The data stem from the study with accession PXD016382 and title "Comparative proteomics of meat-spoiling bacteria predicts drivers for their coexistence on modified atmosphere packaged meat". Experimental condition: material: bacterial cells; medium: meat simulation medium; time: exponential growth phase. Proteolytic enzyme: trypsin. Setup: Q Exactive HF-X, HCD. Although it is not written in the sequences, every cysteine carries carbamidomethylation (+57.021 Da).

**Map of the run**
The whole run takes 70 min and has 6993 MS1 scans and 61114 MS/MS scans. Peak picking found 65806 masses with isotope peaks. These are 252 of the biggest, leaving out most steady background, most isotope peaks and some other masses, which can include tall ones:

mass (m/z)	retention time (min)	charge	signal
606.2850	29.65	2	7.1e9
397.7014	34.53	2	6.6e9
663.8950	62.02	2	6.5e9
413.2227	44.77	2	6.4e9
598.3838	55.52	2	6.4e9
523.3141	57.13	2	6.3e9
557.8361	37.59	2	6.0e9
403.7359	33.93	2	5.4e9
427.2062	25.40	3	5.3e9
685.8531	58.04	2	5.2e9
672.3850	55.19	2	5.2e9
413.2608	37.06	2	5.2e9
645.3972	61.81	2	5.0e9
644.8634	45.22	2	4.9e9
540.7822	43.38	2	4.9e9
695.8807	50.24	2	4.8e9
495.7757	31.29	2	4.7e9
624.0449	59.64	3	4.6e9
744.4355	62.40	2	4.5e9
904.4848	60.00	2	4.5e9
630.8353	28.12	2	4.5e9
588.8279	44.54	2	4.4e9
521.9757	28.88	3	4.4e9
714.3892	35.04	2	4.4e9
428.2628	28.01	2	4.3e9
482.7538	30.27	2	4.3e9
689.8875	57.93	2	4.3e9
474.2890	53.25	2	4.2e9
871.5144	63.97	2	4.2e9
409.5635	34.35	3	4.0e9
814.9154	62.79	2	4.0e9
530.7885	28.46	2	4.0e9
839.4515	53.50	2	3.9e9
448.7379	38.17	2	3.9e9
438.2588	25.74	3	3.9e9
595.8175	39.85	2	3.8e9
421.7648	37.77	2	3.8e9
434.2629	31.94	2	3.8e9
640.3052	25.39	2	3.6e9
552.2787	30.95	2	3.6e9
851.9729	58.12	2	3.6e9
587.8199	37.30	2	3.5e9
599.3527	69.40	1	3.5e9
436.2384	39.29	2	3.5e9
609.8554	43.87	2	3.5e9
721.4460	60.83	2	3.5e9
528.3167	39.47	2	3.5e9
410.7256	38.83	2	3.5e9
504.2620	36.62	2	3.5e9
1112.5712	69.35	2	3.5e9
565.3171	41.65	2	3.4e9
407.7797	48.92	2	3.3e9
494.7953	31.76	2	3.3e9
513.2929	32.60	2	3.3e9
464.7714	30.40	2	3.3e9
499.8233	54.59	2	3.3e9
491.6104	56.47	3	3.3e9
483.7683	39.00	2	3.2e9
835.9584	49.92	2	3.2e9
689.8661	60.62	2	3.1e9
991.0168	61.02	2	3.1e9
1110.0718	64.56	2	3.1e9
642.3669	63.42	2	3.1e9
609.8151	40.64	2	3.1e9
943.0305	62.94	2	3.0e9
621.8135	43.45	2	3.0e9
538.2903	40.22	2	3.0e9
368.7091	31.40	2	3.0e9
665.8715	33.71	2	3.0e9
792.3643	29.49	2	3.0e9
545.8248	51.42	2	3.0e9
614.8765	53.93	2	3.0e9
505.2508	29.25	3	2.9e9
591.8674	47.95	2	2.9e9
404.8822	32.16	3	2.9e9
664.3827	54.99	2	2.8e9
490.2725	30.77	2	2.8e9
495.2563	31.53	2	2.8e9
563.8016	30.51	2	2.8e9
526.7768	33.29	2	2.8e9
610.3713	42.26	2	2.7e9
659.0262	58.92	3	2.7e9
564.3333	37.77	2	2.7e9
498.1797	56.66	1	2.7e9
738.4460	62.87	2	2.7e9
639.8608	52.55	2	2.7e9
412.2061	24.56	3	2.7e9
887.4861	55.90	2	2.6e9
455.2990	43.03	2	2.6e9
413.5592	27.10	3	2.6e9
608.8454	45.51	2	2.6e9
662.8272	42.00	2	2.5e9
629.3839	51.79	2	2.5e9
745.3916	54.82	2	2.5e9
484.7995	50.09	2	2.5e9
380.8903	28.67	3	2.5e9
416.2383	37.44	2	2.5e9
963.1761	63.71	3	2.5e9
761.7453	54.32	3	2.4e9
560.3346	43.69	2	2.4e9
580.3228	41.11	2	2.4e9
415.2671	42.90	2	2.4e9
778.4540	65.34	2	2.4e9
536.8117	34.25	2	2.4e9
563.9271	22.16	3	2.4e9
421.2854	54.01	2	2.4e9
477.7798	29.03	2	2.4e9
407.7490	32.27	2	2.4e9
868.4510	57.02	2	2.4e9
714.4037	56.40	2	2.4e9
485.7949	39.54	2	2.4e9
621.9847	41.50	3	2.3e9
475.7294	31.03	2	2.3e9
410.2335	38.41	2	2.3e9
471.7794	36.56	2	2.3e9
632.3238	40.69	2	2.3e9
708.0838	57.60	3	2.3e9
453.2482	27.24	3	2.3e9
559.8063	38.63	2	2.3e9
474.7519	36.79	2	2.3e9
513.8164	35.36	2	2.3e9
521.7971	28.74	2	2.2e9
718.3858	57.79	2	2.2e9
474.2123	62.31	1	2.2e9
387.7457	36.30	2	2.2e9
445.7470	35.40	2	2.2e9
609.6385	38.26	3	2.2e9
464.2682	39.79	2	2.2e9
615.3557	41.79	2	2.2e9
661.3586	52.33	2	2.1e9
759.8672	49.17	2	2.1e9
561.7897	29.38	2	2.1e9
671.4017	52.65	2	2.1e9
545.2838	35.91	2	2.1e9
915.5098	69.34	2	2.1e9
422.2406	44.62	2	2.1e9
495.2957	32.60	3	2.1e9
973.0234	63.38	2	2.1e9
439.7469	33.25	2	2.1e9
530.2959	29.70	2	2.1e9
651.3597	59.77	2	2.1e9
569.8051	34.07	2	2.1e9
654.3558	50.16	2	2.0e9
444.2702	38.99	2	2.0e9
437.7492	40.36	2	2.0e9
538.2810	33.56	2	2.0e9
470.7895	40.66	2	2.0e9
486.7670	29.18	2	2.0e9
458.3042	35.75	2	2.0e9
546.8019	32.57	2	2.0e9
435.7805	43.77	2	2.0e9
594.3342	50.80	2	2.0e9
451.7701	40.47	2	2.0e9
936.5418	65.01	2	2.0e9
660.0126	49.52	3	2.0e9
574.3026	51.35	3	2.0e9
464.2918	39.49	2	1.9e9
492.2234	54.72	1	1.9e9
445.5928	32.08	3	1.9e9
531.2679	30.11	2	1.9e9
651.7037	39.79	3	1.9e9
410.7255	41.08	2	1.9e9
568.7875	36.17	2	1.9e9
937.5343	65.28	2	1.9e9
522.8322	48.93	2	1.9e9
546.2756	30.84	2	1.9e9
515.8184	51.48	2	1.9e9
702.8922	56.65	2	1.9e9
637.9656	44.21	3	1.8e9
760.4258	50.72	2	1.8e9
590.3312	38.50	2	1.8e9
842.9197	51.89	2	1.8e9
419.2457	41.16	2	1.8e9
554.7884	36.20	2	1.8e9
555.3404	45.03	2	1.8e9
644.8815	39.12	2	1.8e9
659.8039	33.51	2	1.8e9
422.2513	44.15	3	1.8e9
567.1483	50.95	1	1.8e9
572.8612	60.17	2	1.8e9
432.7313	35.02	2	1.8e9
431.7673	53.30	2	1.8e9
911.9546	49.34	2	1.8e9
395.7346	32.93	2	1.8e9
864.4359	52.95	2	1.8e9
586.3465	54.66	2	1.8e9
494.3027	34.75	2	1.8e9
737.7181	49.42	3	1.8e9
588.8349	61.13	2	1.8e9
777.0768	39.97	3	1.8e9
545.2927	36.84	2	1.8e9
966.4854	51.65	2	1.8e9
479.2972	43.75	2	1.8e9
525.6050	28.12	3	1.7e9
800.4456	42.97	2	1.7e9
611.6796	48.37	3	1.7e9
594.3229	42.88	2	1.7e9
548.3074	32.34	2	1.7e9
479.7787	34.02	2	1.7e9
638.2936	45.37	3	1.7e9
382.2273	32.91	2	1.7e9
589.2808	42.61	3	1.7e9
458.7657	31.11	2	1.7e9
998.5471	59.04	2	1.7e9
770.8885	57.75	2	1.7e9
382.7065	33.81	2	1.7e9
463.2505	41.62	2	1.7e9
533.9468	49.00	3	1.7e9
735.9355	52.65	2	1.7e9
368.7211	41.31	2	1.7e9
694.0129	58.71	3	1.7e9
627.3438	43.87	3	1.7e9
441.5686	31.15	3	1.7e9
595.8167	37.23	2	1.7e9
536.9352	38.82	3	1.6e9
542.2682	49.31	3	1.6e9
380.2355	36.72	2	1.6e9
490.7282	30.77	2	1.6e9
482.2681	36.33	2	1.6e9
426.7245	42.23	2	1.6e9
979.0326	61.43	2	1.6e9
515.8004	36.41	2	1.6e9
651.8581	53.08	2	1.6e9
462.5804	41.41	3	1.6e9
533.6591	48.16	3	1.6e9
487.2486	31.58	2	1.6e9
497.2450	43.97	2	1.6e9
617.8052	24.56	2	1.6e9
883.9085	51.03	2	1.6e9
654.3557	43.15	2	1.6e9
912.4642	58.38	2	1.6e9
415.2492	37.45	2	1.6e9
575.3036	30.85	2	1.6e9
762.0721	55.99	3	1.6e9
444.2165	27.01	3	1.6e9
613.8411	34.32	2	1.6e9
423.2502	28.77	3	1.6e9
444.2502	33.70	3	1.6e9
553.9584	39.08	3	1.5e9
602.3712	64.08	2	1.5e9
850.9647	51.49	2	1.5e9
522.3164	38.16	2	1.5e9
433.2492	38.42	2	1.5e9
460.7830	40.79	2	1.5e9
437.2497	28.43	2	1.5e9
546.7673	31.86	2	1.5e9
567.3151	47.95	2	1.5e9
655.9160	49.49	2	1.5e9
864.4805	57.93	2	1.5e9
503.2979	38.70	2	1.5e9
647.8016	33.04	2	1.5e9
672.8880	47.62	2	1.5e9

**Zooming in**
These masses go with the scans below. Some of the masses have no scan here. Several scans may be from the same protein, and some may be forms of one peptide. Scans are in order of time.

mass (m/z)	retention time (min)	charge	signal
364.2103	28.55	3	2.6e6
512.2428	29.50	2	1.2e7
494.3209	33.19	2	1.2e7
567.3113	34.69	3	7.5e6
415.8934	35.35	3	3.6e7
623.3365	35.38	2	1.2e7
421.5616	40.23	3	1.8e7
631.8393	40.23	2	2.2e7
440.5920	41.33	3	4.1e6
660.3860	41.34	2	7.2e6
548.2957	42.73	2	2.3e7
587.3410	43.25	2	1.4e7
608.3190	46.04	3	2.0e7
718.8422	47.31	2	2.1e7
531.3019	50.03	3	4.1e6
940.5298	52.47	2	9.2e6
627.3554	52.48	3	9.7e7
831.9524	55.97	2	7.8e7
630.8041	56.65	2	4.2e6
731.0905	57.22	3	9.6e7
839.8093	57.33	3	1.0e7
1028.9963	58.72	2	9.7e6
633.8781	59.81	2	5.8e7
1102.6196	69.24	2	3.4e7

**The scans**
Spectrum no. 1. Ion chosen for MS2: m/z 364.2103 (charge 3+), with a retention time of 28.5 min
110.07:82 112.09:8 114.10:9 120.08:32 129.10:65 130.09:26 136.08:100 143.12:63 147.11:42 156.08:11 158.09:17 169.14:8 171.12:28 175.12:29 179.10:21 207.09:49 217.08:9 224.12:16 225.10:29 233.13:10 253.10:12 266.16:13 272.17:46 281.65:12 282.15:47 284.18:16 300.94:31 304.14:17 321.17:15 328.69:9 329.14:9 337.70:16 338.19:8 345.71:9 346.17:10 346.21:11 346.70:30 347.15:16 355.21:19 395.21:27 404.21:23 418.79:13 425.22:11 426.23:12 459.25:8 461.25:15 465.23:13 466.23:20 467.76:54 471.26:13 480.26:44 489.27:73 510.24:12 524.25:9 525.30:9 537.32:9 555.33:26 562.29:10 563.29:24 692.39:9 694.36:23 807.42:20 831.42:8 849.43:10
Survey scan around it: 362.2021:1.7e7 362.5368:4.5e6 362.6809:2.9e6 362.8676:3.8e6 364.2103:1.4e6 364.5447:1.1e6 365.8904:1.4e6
Explained peaks: no assignments
Hits: not identified

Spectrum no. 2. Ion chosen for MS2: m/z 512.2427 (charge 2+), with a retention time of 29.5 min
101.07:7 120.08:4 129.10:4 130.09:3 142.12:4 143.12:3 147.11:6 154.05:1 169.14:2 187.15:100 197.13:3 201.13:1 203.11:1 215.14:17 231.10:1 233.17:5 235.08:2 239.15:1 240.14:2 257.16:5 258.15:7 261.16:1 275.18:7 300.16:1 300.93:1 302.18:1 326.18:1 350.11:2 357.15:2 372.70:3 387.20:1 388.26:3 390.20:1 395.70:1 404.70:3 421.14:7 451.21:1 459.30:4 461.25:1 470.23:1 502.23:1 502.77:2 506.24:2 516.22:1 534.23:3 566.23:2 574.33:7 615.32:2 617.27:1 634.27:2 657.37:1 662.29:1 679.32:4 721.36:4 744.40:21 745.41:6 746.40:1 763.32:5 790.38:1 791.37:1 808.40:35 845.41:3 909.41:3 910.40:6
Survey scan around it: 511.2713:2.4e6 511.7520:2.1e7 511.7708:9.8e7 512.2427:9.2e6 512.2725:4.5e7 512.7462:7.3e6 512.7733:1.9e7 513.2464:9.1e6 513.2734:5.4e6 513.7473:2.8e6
Explained peaks:
147.11 y1 +K
763.32 y6
910.40 y7 +F
261.16 b2 +IF
390.20 b3 +E
634.27 b5 +DE
129.10 y1-H2O
130.09 y1-NH3
258.15 y2-H2O
233.17 a2
120.08 immonium F
Hits: {"IFEDENEK": 0.90}
Probably co-isolated: TLSM(ox)DAIQK, 2+, precursor 511.77. Ions: b2 215.14, y2 275.18, b3 302.18, y3 388.26, y4 459.30, y5 574.33, y6 721.36, y7 808.40

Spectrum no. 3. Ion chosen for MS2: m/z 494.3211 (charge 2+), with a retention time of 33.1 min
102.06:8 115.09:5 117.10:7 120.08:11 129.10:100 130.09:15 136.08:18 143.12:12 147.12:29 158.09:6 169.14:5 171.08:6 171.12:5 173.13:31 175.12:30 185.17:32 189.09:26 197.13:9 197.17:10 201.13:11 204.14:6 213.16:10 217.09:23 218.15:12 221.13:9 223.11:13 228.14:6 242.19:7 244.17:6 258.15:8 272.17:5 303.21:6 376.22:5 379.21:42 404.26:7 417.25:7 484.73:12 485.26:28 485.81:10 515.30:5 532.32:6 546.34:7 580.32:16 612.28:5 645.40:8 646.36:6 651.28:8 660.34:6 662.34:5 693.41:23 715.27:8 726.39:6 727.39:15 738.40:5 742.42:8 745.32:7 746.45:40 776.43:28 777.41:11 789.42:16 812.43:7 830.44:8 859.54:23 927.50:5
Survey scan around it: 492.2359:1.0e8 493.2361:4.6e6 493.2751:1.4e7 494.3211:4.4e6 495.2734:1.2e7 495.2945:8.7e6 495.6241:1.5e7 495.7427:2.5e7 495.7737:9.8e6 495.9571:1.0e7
Explained peaks:
147.12 y1 +K
218.15 y2 +A
404.26 y4 +SV
532.32 y5 +Q
645.40 y6 +L
746.45 y7 +T
859.54 y8 +L
242.19 b2 +KL
129.10 y1-H2O
130.09 y1-NH3
201.13 y2-NH3
258.15 y5-NH3^2+
485.81 precursor-NH3^2+
Hits: {"KLTLQSVAK": 0.99}

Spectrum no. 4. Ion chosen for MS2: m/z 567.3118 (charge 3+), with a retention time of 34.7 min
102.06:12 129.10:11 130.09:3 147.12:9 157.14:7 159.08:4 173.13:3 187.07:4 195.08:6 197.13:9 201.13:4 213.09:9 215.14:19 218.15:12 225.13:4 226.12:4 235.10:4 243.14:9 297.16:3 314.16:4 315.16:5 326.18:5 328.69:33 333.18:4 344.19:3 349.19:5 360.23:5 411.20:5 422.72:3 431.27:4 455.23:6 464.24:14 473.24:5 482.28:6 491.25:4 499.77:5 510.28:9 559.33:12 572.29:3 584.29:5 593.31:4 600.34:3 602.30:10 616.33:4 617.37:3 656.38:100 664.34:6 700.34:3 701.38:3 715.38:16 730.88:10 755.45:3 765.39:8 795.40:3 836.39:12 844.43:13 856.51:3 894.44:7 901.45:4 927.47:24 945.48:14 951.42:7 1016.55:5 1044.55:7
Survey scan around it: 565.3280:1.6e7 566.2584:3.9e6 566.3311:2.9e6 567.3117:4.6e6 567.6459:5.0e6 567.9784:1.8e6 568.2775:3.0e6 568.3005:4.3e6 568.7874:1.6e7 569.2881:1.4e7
Explained peaks:
147.12 y1 +K
360.23 y4 +GGV
431.27 y5 +A
559.33 y7 +GA
656.38 y8 +P
328.69 y8^2+
755.45 y9 +V
856.51 y10 +T
600.34 y13^2+ +TLE
602.30 b6
715.38 b7 +L
844.43 b8 +E
422.72 b8^2+
945.48 b9 +T
473.24 b9^2+
1044.55 b10 +V
129.10 y1-H2O
130.09 y1-NH3
584.29 b6-H2O
349.19 b7-H2O^2+
927.47 b9-H2O
464.24 b9-H2O^2+
102.06 a1
1016.55 a10
159.08 internal-GT
173.13 internal-TV-CO
197.13 internal-VP
201.13 internal-TV
215.14 internal-TL
225.13 internal-LE-H2O
226.12 internal-PGA
243.14 internal-LE
297.16 internal-PGAA
411.20 internal-PGAAGG
Hits: {"ERGTGTLETVPGAAGGVK": 0.99}

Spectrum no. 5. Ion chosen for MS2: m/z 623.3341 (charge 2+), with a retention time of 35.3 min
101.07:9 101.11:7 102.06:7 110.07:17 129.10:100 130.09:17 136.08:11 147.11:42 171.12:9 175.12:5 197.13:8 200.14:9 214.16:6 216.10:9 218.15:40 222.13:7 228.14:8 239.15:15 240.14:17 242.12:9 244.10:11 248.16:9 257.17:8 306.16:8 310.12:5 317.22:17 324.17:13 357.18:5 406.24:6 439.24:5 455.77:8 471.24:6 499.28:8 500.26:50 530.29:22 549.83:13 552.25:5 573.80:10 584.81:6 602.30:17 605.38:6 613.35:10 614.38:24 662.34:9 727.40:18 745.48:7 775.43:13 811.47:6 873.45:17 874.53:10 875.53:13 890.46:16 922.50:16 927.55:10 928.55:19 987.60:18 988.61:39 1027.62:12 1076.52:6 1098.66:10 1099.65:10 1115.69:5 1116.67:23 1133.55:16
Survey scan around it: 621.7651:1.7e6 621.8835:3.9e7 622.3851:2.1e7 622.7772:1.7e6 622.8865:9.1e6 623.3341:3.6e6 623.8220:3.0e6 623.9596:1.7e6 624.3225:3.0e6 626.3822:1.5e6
Explained peaks:
147.11 y1 +K
248.16 y2 +T
662.34 y6
775.43 y7 +L
922.50 y8 +F
530.29 y9^2+ +H
573.80 y10^2+ +S
324.17 b3 +VSH
471.24 b4 +F
129.10 y1-H2O
130.09 y1-NH3
306.16 b3-H2O
101.11 immonium K
102.06 immonium E
110.07 immonium H
Hits: {"VSHFLGEEVTK": 0.99}

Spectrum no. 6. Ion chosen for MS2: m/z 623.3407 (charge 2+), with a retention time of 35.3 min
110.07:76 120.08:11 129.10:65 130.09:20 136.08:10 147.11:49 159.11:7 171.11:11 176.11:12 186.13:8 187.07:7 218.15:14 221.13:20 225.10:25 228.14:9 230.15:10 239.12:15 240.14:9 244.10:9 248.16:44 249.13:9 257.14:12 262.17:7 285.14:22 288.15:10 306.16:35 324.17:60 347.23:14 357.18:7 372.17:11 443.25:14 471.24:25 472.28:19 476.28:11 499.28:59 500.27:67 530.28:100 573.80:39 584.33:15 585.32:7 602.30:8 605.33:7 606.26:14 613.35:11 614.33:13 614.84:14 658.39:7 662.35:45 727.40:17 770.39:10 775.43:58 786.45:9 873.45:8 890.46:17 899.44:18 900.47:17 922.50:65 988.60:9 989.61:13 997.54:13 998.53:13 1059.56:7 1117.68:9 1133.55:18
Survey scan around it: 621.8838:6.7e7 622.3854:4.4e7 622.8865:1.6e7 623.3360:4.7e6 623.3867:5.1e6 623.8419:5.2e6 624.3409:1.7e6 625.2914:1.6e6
The same precursor as scan 5 and at about the same time. Recurring here: scan 5's b4, y1, y2, y6, y7, y8, y9^2+ and y10^2+.
Explained peaks:
147.11 y1 +K
248.16 y2 +T
347.23 y3 +V
476.28 y4 +E
605.33 y5 +E
662.35 y6 +G
775.43 y7 +L
922.50 y8 +F
1059.56 y9 +H
530.28 y9^2+
573.80 y10^2+ +S
324.17 b3 +VSH
471.24 b4 +F
584.33 b5 +L
770.39 b7 +GE
899.44 b8 +E
129.10 y1-H2O
130.09 y1-NH3
230.15 y2-H2O
306.16 b3-H2O
159.11 a2
443.25 a4
614.33 precursor-H2O^2+
171.11 internal-LG
187.07 internal-GE
225.10 internal-SH
257.14 internal-HF-CO
285.14 internal-HF
372.17 internal-SHF
110.07 immonium H
120.08 immonium F
Hits: {"VSHFLGEEVTK": 0.90}

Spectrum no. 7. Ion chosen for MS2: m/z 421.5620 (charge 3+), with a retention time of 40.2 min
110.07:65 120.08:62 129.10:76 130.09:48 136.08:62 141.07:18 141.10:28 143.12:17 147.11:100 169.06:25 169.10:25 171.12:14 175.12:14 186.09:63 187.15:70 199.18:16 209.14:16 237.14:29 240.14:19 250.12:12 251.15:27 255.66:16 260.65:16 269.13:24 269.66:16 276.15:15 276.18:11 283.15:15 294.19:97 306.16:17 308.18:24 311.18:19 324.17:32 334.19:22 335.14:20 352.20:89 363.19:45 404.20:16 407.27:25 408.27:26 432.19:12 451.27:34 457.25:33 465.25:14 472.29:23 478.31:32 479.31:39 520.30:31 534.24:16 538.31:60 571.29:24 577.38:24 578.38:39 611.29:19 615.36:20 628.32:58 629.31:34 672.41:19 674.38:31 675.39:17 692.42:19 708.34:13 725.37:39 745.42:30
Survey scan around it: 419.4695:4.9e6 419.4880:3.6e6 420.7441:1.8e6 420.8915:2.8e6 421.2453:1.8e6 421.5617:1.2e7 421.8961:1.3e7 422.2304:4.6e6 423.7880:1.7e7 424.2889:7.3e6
Explained peaks:
147.11 y1 +K
294.19 y2 +F
457.25 y3 +Y
628.32 y5 +GN
725.37 y6 +P
363.19 y6^2+
352.20 b3 +TIH
451.27 b4 +V
538.31 b5 +S
269.66 b5^2+
129.10 y1-H2O
130.09 y1-NH3
611.29 y5-NH3
708.34 y6-NH3
334.19 b3-H2O
520.30 b5-H2O
260.65 b5-H2O^2+
187.15 a2
209.14 internal-HV-CO
237.14 internal-HV
251.15 internal-IH
269.13 internal-PGN
306.16 internal-HVS-H2O
324.17 internal-HVS
335.14 internal-GNY
432.19 internal-PGNY
110.07 immonium H
120.08 immonium F
136.08 immonium Y
Hits: {"TIHVSPGNYFK": 0.99}

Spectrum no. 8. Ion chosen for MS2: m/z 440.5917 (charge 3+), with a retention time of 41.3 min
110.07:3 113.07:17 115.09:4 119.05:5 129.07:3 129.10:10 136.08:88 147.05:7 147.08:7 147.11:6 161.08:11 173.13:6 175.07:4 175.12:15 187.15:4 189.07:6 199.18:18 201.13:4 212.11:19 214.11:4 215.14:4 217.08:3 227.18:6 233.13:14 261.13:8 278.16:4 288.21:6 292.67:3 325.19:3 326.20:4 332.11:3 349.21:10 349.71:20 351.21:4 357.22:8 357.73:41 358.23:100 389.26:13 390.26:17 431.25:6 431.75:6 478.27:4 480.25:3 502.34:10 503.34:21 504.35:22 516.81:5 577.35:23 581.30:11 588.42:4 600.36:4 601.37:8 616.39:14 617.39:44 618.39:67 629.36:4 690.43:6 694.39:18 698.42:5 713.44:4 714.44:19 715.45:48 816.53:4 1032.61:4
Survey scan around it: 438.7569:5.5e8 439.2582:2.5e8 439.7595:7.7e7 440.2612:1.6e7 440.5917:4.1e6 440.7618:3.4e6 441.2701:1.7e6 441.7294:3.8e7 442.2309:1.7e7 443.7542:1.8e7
Explained peaks:
147.11 y1 +K
588.42 y5
816.53 y7 +DL
1032.61 y9 +SE
516.81 y9^2+
175.07 b2 +SS
129.10 y1-H2O
147.08 a2
Hits: {"SSISEDLTIVKK": 0.90}

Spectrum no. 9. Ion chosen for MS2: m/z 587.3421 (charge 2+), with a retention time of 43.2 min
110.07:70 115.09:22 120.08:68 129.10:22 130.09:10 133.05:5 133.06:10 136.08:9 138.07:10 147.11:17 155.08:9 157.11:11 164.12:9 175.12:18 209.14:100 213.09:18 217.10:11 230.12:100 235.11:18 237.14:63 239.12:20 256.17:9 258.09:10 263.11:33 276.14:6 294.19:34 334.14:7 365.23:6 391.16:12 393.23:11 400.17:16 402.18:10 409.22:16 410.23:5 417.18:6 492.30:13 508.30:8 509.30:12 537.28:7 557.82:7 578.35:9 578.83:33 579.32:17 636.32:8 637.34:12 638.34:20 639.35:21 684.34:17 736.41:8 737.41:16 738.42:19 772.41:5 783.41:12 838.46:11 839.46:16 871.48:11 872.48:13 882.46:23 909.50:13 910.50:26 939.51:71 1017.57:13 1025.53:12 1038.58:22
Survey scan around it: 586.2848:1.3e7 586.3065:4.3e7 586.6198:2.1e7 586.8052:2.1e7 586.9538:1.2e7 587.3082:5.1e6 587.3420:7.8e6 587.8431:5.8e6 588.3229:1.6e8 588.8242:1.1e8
Explained peaks:
175.12 y1 +R
1017.57 y9
237.14 b2-NH3
910.50 b8-H2O
578.83 precursor-NH3^2+
Hits: {"RPMMLLVSAR": 0.60}

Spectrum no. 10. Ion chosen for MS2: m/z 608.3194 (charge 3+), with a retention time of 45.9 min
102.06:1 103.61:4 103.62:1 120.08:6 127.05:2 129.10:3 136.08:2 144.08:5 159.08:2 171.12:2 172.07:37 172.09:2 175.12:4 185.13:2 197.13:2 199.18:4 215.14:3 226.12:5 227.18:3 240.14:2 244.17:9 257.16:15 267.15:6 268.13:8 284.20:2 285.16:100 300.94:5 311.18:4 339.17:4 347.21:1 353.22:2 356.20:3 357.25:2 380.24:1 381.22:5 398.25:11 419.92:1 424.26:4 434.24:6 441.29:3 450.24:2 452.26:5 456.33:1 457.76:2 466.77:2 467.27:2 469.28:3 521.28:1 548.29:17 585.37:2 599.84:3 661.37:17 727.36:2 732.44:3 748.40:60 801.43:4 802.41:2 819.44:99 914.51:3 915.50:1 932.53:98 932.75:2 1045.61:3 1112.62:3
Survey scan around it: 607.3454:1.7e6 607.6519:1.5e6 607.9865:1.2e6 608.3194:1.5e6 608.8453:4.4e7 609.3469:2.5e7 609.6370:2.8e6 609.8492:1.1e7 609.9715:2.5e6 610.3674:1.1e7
Explained peaks: no assignments
Hits: unassigned

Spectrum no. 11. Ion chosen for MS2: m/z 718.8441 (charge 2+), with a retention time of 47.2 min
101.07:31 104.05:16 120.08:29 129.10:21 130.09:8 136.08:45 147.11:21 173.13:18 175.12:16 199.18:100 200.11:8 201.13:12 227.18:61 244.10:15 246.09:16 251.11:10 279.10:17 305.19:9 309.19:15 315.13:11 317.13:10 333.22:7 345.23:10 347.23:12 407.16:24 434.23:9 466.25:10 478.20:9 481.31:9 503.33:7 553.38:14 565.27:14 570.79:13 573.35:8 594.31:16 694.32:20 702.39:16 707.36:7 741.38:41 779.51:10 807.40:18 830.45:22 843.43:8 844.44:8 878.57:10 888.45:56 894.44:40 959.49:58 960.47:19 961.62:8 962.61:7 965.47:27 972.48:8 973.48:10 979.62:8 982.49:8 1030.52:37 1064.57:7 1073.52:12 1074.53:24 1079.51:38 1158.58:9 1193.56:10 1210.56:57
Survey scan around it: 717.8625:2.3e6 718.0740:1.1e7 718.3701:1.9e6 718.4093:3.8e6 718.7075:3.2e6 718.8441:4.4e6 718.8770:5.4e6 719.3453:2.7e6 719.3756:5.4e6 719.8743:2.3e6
Explained peaks:
175.12 y1 +R
466.25 y3 +QY
594.31 y4 +Q
741.38 y5 +F
888.45 y6 +F
959.49 y7 +A
1030.52 y8 +A
1158.58 y9 +Q
279.10 b2 +YD
407.16 b3 +Q
478.20 b4 +A
251.11 a2
315.13 internal-DQA
101.07 immonium Q
120.08 immonium F
136.08 immonium Y
Hits: {"YDQAAFFQQYR": 0.99}
Probably co-isolated: LIMNASIEMEGTK, 2+, precursor 718.87. Ions: y1 147.11, b2 227.18, y3 305.19, y4 434.23, y5 565.27, y6 694.32, y7 807.40, y8 894.44, y9 965.47, y10 1079.51, y11 1210.56

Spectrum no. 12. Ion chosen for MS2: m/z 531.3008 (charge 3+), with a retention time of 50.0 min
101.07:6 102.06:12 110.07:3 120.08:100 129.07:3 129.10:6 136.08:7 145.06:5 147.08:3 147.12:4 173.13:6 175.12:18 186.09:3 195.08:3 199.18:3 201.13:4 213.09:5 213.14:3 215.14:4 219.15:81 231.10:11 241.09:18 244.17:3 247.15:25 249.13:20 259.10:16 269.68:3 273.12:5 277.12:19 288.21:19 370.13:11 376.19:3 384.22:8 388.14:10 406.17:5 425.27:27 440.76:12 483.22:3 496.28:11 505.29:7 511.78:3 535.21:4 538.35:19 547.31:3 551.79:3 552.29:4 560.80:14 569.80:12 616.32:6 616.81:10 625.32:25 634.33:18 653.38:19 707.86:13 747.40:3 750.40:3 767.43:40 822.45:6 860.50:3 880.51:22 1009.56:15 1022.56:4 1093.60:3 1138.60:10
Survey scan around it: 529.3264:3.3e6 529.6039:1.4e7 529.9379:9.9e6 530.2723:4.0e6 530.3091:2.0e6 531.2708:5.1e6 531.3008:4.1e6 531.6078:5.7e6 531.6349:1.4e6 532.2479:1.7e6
Explained peaks:
147.12 y1 +K
822.45 y7
1022.56 y9 +TV
511.78 y9^2+
1093.60 y10 +A
547.31 y10^2+
145.06 b2 +SG
273.12 b3 +Q
129.10 y1-H2O
653.38 b7-H2O
101.07 immonium Q
120.08 immonium F
Hits: {"SGQLLATVDFDGLKK": 0.90}

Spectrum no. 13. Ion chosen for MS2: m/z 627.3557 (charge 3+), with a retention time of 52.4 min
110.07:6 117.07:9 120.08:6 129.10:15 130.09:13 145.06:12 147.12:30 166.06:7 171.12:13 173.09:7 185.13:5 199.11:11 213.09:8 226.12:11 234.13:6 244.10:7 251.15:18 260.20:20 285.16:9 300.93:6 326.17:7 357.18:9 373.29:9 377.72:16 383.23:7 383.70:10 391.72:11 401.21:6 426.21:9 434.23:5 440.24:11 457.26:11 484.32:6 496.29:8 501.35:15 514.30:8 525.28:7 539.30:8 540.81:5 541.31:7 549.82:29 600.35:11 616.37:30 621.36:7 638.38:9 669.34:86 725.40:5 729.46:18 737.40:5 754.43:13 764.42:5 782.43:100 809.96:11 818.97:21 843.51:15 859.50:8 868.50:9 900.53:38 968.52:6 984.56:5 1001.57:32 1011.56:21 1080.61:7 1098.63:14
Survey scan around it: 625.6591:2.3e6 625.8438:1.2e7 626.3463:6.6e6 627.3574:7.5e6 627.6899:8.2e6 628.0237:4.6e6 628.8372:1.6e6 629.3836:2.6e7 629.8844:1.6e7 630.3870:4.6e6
Explained peaks:
147.12 y1 +K
260.20 y2 +L
373.29 y3 +L
501.35 y4 +Q
616.37 y5 +D
729.46 y6 +L
843.51 y7 +N
900.53 y8 +G
1001.57 y9 +T
1098.63 y10 +P
549.82 y10^2+
818.97 y15^2+
868.50 y16^2+ +V
145.06 b2 +GS
457.26 b5 +VGR
669.34 b7 +PD
782.43 b8 +L
391.72 b8^2+
440.24 b9^2+ +P
129.10 y1-H2O
130.09 y1-NH3
484.32 y4-NH3
984.56 y9-NH3
1080.61 y10-H2O
540.81 y10-H2O^2+
809.96 y15-H2O^2+
859.50 y16-H2O^2+
226.12 b3-H2O
764.42 b8-H2O
117.07 a2
754.43 a8
621.36 precursor-H2O^3+
171.12 internal-PT-CO
199.11 internal-PT
213.09 internal-PD
244.10 internal-DQ
285.16 internal-GNL
326.17 internal-PDL
357.18 internal-LDQ
541.31 y10-H2O^2+ M+1
Hits: {"GSVGRPDLPTGNLDQLLK": 0.99}

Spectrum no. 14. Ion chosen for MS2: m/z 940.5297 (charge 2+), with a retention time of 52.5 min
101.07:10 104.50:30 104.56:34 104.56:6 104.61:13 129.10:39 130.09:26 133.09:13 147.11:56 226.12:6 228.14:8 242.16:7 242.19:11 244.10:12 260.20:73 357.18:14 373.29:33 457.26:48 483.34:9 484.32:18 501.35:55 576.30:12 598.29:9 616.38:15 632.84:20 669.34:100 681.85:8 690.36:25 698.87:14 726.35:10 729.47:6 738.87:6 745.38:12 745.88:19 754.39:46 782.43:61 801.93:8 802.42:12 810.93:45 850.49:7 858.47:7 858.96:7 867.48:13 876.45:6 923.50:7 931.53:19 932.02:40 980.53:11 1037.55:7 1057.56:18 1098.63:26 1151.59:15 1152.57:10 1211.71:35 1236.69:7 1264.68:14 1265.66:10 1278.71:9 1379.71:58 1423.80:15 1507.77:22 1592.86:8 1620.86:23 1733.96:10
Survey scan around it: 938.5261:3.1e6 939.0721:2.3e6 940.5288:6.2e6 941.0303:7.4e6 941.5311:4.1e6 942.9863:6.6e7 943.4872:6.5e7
Same neutral mass as scan 13, at another charge and at about the same time. Shared peaks include scan 13's b8, y1, y2, y3, y4, y5, y6 and y10.
Explained peaks:
147.11 y1 +K
260.20 y2 +L
373.29 y3 +L
501.35 y4 +Q
616.38 y5 +D
729.47 y6 +L
1098.63 y10
1211.71 y11 +L
1423.80 y13 +PD
457.26 b5
669.34 b7 +PD
782.43 b8 +L
980.53 b10 +PT
1037.55 b11 +G
1151.59 b12 +N
576.30 b12^2+
1264.68 b13 +L
632.84 b13^2+
1379.71 b14 +D
690.36 b14^2+
1507.77 b15 +Q
754.39 b15^2+
1620.86 b16 +L
810.93 b16^2+
867.48 b17^2+ +L
129.10 y1-H2O
130.09 y1-NH3
242.19 y2-H2O
483.34 y4-H2O
484.32 y4-NH3
226.12 b3-H2O
681.85 b14-NH3^2+
745.38 b15-H2O^2+
745.88 b15-NH3^2+
801.93 b16-H2O^2+
802.42 b16-NH3^2+
858.47 b17-H2O^2+
858.96 b17-NH3^2+
1236.69 a13
1592.86 a16
931.53 precursor-H2O^2+
932.02 precursor-NH3^2+
228.14 internal-NL
242.16 internal-QL
244.10 internal-DQ
357.18 internal-LDQ
598.29 internal-PTGNLD
101.07 immonium Q
Hits: {"GSVGRPDLPTGNLDQLLK": 0.99}

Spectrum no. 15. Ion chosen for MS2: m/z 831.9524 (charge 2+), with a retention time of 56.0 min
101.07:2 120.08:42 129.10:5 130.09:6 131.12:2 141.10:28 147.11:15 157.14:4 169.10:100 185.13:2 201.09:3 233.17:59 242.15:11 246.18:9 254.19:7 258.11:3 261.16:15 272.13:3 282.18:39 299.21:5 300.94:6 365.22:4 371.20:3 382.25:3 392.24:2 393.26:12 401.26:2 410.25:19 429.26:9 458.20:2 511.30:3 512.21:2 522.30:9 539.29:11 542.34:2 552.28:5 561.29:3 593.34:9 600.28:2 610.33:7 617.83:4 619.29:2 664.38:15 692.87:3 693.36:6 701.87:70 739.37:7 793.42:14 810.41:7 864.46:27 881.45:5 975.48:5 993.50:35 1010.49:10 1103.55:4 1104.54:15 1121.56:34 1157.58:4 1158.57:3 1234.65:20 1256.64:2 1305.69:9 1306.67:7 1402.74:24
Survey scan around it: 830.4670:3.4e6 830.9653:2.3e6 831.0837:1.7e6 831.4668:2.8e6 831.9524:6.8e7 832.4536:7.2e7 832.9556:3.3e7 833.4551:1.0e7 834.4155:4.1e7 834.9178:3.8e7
Explained peaks:
147.11 y1 +K
246.18 y2 +V
393.26 y3 +F
522.30 y4 +E
593.34 y5 +A
664.38 y6 +A
793.42 y7 +E
864.46 y8 +A
993.50 y9 +E
1121.56 y10 +Q
561.29 y10^2+
1234.65 y11 +I
617.83 y11^2+
1305.69 y12 +A
1402.74 y13 +P
701.87 y13^2+
261.16 b2 +FI
429.26 b4 +PA
542.34 b5 +I
129.10 y1-H2O
130.09 y1-NH3
1103.55 y10-H2O
1104.54 y10-NH3
552.28 y10-H2O^2+
692.87 y13-H2O^2+
693.36 y13-NH3^2+
233.17 a2
401.26 a4
141.10 internal-PA-CO
157.14 internal-AI-CO
169.10 internal-PA
185.13 internal-AI
201.09 internal-EA
242.15 internal-IQ
258.11 internal-QE
272.13 internal-AEA
282.18 internal-IPA
371.20 internal-IQE
410.25 internal-PAIQ
458.20 internal-QEAE
539.29 internal-PAIQE
610.33 internal-PAIQEA
101.07 immonium Q
120.08 immonium F
Hits: {"FIPAIQEAEAAEFVK": 0.99}

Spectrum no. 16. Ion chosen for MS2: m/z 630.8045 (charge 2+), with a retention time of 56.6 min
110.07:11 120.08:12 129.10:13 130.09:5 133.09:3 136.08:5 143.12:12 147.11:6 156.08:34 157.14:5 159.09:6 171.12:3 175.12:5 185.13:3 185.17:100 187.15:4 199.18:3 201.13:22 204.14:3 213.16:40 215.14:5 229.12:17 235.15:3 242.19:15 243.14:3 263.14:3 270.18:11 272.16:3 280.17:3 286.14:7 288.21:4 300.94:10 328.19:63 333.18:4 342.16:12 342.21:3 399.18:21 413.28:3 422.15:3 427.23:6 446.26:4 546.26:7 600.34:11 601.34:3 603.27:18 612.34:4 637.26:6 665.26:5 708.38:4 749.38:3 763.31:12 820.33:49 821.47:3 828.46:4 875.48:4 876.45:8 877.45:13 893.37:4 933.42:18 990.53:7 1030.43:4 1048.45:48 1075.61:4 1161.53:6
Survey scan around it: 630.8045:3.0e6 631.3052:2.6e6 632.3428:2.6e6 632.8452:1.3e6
Explained peaks:
156.08 y1 +H
342.16 y2 +W
399.18 y3 +G
546.26 y4 +F
603.27 y5 +G
763.31 y6 +C
820.33 y7 +G
933.42 y8 +L
1048.45 y9 +D
1161.53 y10 +L
213.16 b2 +VL
328.19 b3 +D
1030.43 y9-H2O
185.17 a2
143.12 internal-LG-CO
171.12 internal-LG
201.13 internal-LD-CO
229.12 internal-LD
286.14 internal-DLG
342.21 internal-LDL
110.07 immonium H
120.08 immonium F
159.09 immonium W
Hits: {"VLDLGCGFGWH": 0.99}

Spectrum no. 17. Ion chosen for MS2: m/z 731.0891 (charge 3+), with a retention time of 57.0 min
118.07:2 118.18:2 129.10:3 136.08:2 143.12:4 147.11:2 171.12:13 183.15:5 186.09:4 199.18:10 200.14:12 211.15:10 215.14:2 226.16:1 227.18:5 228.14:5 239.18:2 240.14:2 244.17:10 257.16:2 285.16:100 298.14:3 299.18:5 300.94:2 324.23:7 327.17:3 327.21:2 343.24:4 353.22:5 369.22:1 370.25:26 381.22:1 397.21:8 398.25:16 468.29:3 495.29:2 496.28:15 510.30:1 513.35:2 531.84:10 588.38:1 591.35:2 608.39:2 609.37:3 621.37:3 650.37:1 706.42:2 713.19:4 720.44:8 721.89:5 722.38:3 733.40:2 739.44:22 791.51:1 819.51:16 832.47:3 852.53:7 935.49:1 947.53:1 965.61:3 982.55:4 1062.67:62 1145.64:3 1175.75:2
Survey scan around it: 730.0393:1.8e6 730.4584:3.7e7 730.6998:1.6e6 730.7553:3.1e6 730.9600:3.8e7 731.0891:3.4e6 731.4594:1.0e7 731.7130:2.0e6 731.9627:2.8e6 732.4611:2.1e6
Explained peaks:
147.11 y1 +K
650.37 y6
935.49 y9 +DAV
1145.64 y11 +PI
832.47 y15^2+
982.55 y18^2+ +ATQ
227.18 b2 +II
129.10 y1-H2O
510.30 b5-NH3
199.18 a2
136.08 immonium Y
Hits: {"IIATQYLNKPIDAVMTVATK selected as M+1": 0.75}

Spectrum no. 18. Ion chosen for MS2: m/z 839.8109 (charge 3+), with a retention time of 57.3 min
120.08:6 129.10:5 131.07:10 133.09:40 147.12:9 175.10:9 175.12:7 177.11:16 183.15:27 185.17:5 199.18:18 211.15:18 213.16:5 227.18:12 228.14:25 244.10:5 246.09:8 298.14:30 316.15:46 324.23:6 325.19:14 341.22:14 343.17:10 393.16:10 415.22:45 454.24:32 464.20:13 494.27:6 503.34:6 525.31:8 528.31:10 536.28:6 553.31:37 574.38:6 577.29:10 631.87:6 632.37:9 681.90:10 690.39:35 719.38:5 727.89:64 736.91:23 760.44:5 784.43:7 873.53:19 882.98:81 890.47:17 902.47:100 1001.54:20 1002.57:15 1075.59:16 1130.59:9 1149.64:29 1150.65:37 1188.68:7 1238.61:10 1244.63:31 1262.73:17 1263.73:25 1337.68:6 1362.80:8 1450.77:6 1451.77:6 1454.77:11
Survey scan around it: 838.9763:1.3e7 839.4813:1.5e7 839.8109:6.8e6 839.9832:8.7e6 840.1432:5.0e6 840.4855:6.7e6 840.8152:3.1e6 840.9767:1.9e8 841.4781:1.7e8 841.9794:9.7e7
Explained peaks: no assignments
Hits: no peptide assigned

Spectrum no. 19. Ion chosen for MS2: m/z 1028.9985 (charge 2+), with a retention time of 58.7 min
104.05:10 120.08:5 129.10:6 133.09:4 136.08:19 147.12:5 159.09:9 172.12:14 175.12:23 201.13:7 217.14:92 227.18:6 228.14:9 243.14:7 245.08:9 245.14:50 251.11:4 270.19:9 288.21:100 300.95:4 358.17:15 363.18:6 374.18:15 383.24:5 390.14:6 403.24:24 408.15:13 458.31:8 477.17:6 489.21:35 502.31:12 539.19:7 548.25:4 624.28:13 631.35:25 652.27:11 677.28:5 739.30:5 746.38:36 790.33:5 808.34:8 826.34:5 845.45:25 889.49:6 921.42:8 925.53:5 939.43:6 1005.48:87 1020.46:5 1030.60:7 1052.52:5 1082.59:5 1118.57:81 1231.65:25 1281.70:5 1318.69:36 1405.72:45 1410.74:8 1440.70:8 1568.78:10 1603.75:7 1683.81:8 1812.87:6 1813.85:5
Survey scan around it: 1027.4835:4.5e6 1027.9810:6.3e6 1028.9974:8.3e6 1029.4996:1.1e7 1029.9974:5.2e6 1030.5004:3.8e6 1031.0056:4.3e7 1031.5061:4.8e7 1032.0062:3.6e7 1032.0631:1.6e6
Explained peaks:
175.12 y1 +R
288.21 y2 +I
403.24 y3 +D
502.31 y4 +V
631.35 y5 +E
746.38 y6 +D
845.45 y7 +V
1005.48 y8 +C
1118.57 y9 +L
1231.65 y10 +L
1318.69 y11 +S
1405.72 y12 +S
1568.78 y13 +Y
1683.81 y14 +D
245.14 b2 +MI
374.18 b3 +E
489.21 b4 +D
652.27 b5 +Y
739.30 b6 +S
826.34 b7 +S
939.43 b8 +L
808.34 b7-H2O
921.42 b8-H2O
217.14 a2
624.28 a5
201.13 internal-SL
227.18 internal-LL
243.14 internal-IE
245.08 internal-ED
251.11 internal-YS
358.17 internal-IED
390.14 internal-EDY-H2O
408.15 internal-EDY
104.05 immonium M
136.08 immonium Y
Hits: {"MIEDYSSLLCVDEVDIR": 0.99}

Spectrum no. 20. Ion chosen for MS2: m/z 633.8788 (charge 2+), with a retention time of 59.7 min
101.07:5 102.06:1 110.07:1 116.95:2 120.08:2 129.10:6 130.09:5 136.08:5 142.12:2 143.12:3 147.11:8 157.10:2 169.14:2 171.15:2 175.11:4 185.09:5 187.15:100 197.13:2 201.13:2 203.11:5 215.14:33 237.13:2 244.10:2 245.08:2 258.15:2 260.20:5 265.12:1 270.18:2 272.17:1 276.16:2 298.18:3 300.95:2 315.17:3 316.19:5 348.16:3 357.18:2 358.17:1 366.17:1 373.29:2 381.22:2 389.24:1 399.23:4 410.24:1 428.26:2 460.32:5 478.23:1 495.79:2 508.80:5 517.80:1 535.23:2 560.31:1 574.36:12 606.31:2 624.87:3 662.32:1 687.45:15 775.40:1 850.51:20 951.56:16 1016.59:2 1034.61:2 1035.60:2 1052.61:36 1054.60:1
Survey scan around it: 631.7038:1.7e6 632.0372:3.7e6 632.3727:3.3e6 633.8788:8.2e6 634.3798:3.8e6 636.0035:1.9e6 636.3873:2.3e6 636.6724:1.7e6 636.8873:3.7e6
Explained peaks:
147.11 y1 +K
260.20 y2 +L
373.29 y3 +L
460.32 y4 +S
574.36 y5 +N
687.45 y6 +L
850.51 y7 +Y
951.56 y8 +T
1052.61 y9 +T
215.14 b2 +TL
316.19 b3 +T
129.10 y1-H2O
130.09 y1-NH3
1034.61 y9-H2O
1035.60 y9-NH3
517.80 y9-H2O^2+
197.13 b2-H2O
298.18 b3-H2O
399.23 b4-H2O
187.15 a2
624.87 precursor-H2O^2+
175.11 internal-TT-CO
185.09 internal-TT-H2O
201.13 internal-SL
203.11 internal-TT
237.13 internal-TY-CO
265.12 internal-TY
315.17 internal-LNS
348.16 internal-TTY-H2O
366.17 internal-TTY
428.26 internal-LNSL
136.08 immonium Y
Hits: {"TLTTYLNSLLK": 0.99}

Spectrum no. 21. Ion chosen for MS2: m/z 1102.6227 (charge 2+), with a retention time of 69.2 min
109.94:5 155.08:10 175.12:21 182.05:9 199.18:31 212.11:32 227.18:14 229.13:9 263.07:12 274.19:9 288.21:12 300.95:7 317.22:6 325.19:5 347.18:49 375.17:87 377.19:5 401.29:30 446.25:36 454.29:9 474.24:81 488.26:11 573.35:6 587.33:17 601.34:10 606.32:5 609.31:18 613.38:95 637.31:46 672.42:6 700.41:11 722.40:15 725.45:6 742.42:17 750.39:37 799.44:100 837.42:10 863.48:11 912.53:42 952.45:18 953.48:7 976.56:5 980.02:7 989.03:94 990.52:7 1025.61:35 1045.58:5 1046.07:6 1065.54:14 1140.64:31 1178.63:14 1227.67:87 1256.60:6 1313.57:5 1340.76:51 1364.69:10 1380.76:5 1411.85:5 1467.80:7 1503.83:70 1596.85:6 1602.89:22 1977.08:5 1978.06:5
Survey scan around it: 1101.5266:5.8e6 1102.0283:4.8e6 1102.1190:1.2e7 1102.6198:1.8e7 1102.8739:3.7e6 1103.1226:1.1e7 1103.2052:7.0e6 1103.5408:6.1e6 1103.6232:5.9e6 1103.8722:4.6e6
Explained peaks:
175.12 y1 +R
288.21 y2 +L
401.29 y3 +I
613.38 y5 +PD
742.42 y6 +E
799.44 y7 +G
912.53 y8 +L
1025.61 y9 +L
1140.64 y10 +D
1227.67 y11 +S
1340.76 y12 +L
1503.83 y13 +Y
1602.89 y14 +V
989.03 y18^2+
227.18 b2 +LL
601.34 b6
700.41 b7 +V
863.48 b8 +Y
976.56 b9 +L
1178.63 b11 +SD
980.02 y18-H2O^2+
1045.58 b10-H2O
199.18 a2
573.35 a6
672.42 a7
155.08 internal-PG
212.11 internal-PGG
325.19 internal-LPGG
375.17 internal-PGGY
377.19 internal-GGYV
474.24 internal-PGGYV
637.31 internal-PGGYVY
Hits: {"LLPGGYVYLSDLLGEPDILR selected as M+1": 0.99}

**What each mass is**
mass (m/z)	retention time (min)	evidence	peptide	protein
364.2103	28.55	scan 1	unknown	-
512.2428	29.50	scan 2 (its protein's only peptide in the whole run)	IFEDENEK	dtd (rests on one peptide)
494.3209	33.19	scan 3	KLTLQSVAK	PTS system sucrose-specific EIIBCA component (A0A7Z8D0E9)
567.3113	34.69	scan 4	ERGTGTLETVPGAAGGVK	Pur operon repressor (A0A5F0MVN6)
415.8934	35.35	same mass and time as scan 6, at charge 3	VSHFLGEEVTK	SAM-dependent methyltransferase (A0A2R8A2J5)
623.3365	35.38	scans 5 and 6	VSHFLGEEVTK	SAM-dependent methyltransferase (A0A2R8A2J5)
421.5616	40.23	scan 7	TIHVSPGNYFK	Pur operon repressor (A0A5F0MVN6)
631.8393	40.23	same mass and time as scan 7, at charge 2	TIHVSPGNYFK	Pur operon repressor (A0A5F0MVN6)
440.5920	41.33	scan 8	SSISEDLTIVKK	Pur operon repressor (A0A5F0MVN6)
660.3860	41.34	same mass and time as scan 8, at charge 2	SSISEDLTIVKK	Pur operon repressor (A0A5F0MVN6)
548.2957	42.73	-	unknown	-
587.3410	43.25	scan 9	RPMMLLVSAR (uncertain)	SAM-dependent methyltransferase (A0A2R8A2J5), if the peptide is right
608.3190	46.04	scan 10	unknown	-
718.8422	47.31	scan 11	YDQAAFFQQYR	SAM-dependent methyltransferase (A0A2R8A2J5)
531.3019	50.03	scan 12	SGQLLATVDFDGLKK	PTS system sucrose-specific EIIBCA component (A0A7Z8D0E9)
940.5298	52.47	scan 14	GSVGRPDLPTGNLDQLLK	MBL fold metallo-hydrolase (A0A7Z8D0Q9)
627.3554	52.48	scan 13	GSVGRPDLPTGNLDQLLK	MBL fold metallo-hydrolase (A0A7Z8D0Q9)
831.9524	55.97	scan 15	FIPAIQEAEAAEFVK	Pur operon repressor (A0A5F0MVN6)
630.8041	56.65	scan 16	VLDLGCGFGWH	SAM-dependent methyltransferase (A0A2R8A2J5)
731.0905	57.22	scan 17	IIATQYLNKPIDAVMTVATK selected as M+1 (uncertain)	Pur operon repressor (A0A5F0MVN6), if the peptide is right
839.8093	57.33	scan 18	unknown	-
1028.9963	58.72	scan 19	MIEDYSSLLCVDEVDIR	Pur operon repressor (A0A5F0MVN6)
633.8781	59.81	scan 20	TLTTYLNSLLK	SAM-dependent methyltransferase (A0A2R8A2J5)
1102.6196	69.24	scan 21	LLPGGYVYLSDLLGEPDILR selected as M+1	Pur operon repressor (A0A5F0MVN6)

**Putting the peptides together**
- Scans 3 and 12: 2 peptides of PTS system sucrose-specific EIIBCA component (CKN69_04135, A0A7Z8D0E9). These scans cover residues 472-480 and 568-582 of its 621 residues.
- Scans 4, 7, 8, 15, 19 and 21: 6 peptides of Pur operon repressor (CKN69_09135, A0A5F0MVN6). These scans cover residues 38-49, 53-85, 97-116, 242-258 and 261-271 of its 271 residues. Scan 17 may belong here too.
- Scans 5, 6, 11, 16 and 20: 4 peptides of SAM-dependent methyltransferase (CKN69_06010, A0A2R8A2J5). These scans cover residues 6-16, 46-56, 179-189 and 193-203 of its 244 residues. Scan 9 may belong here too.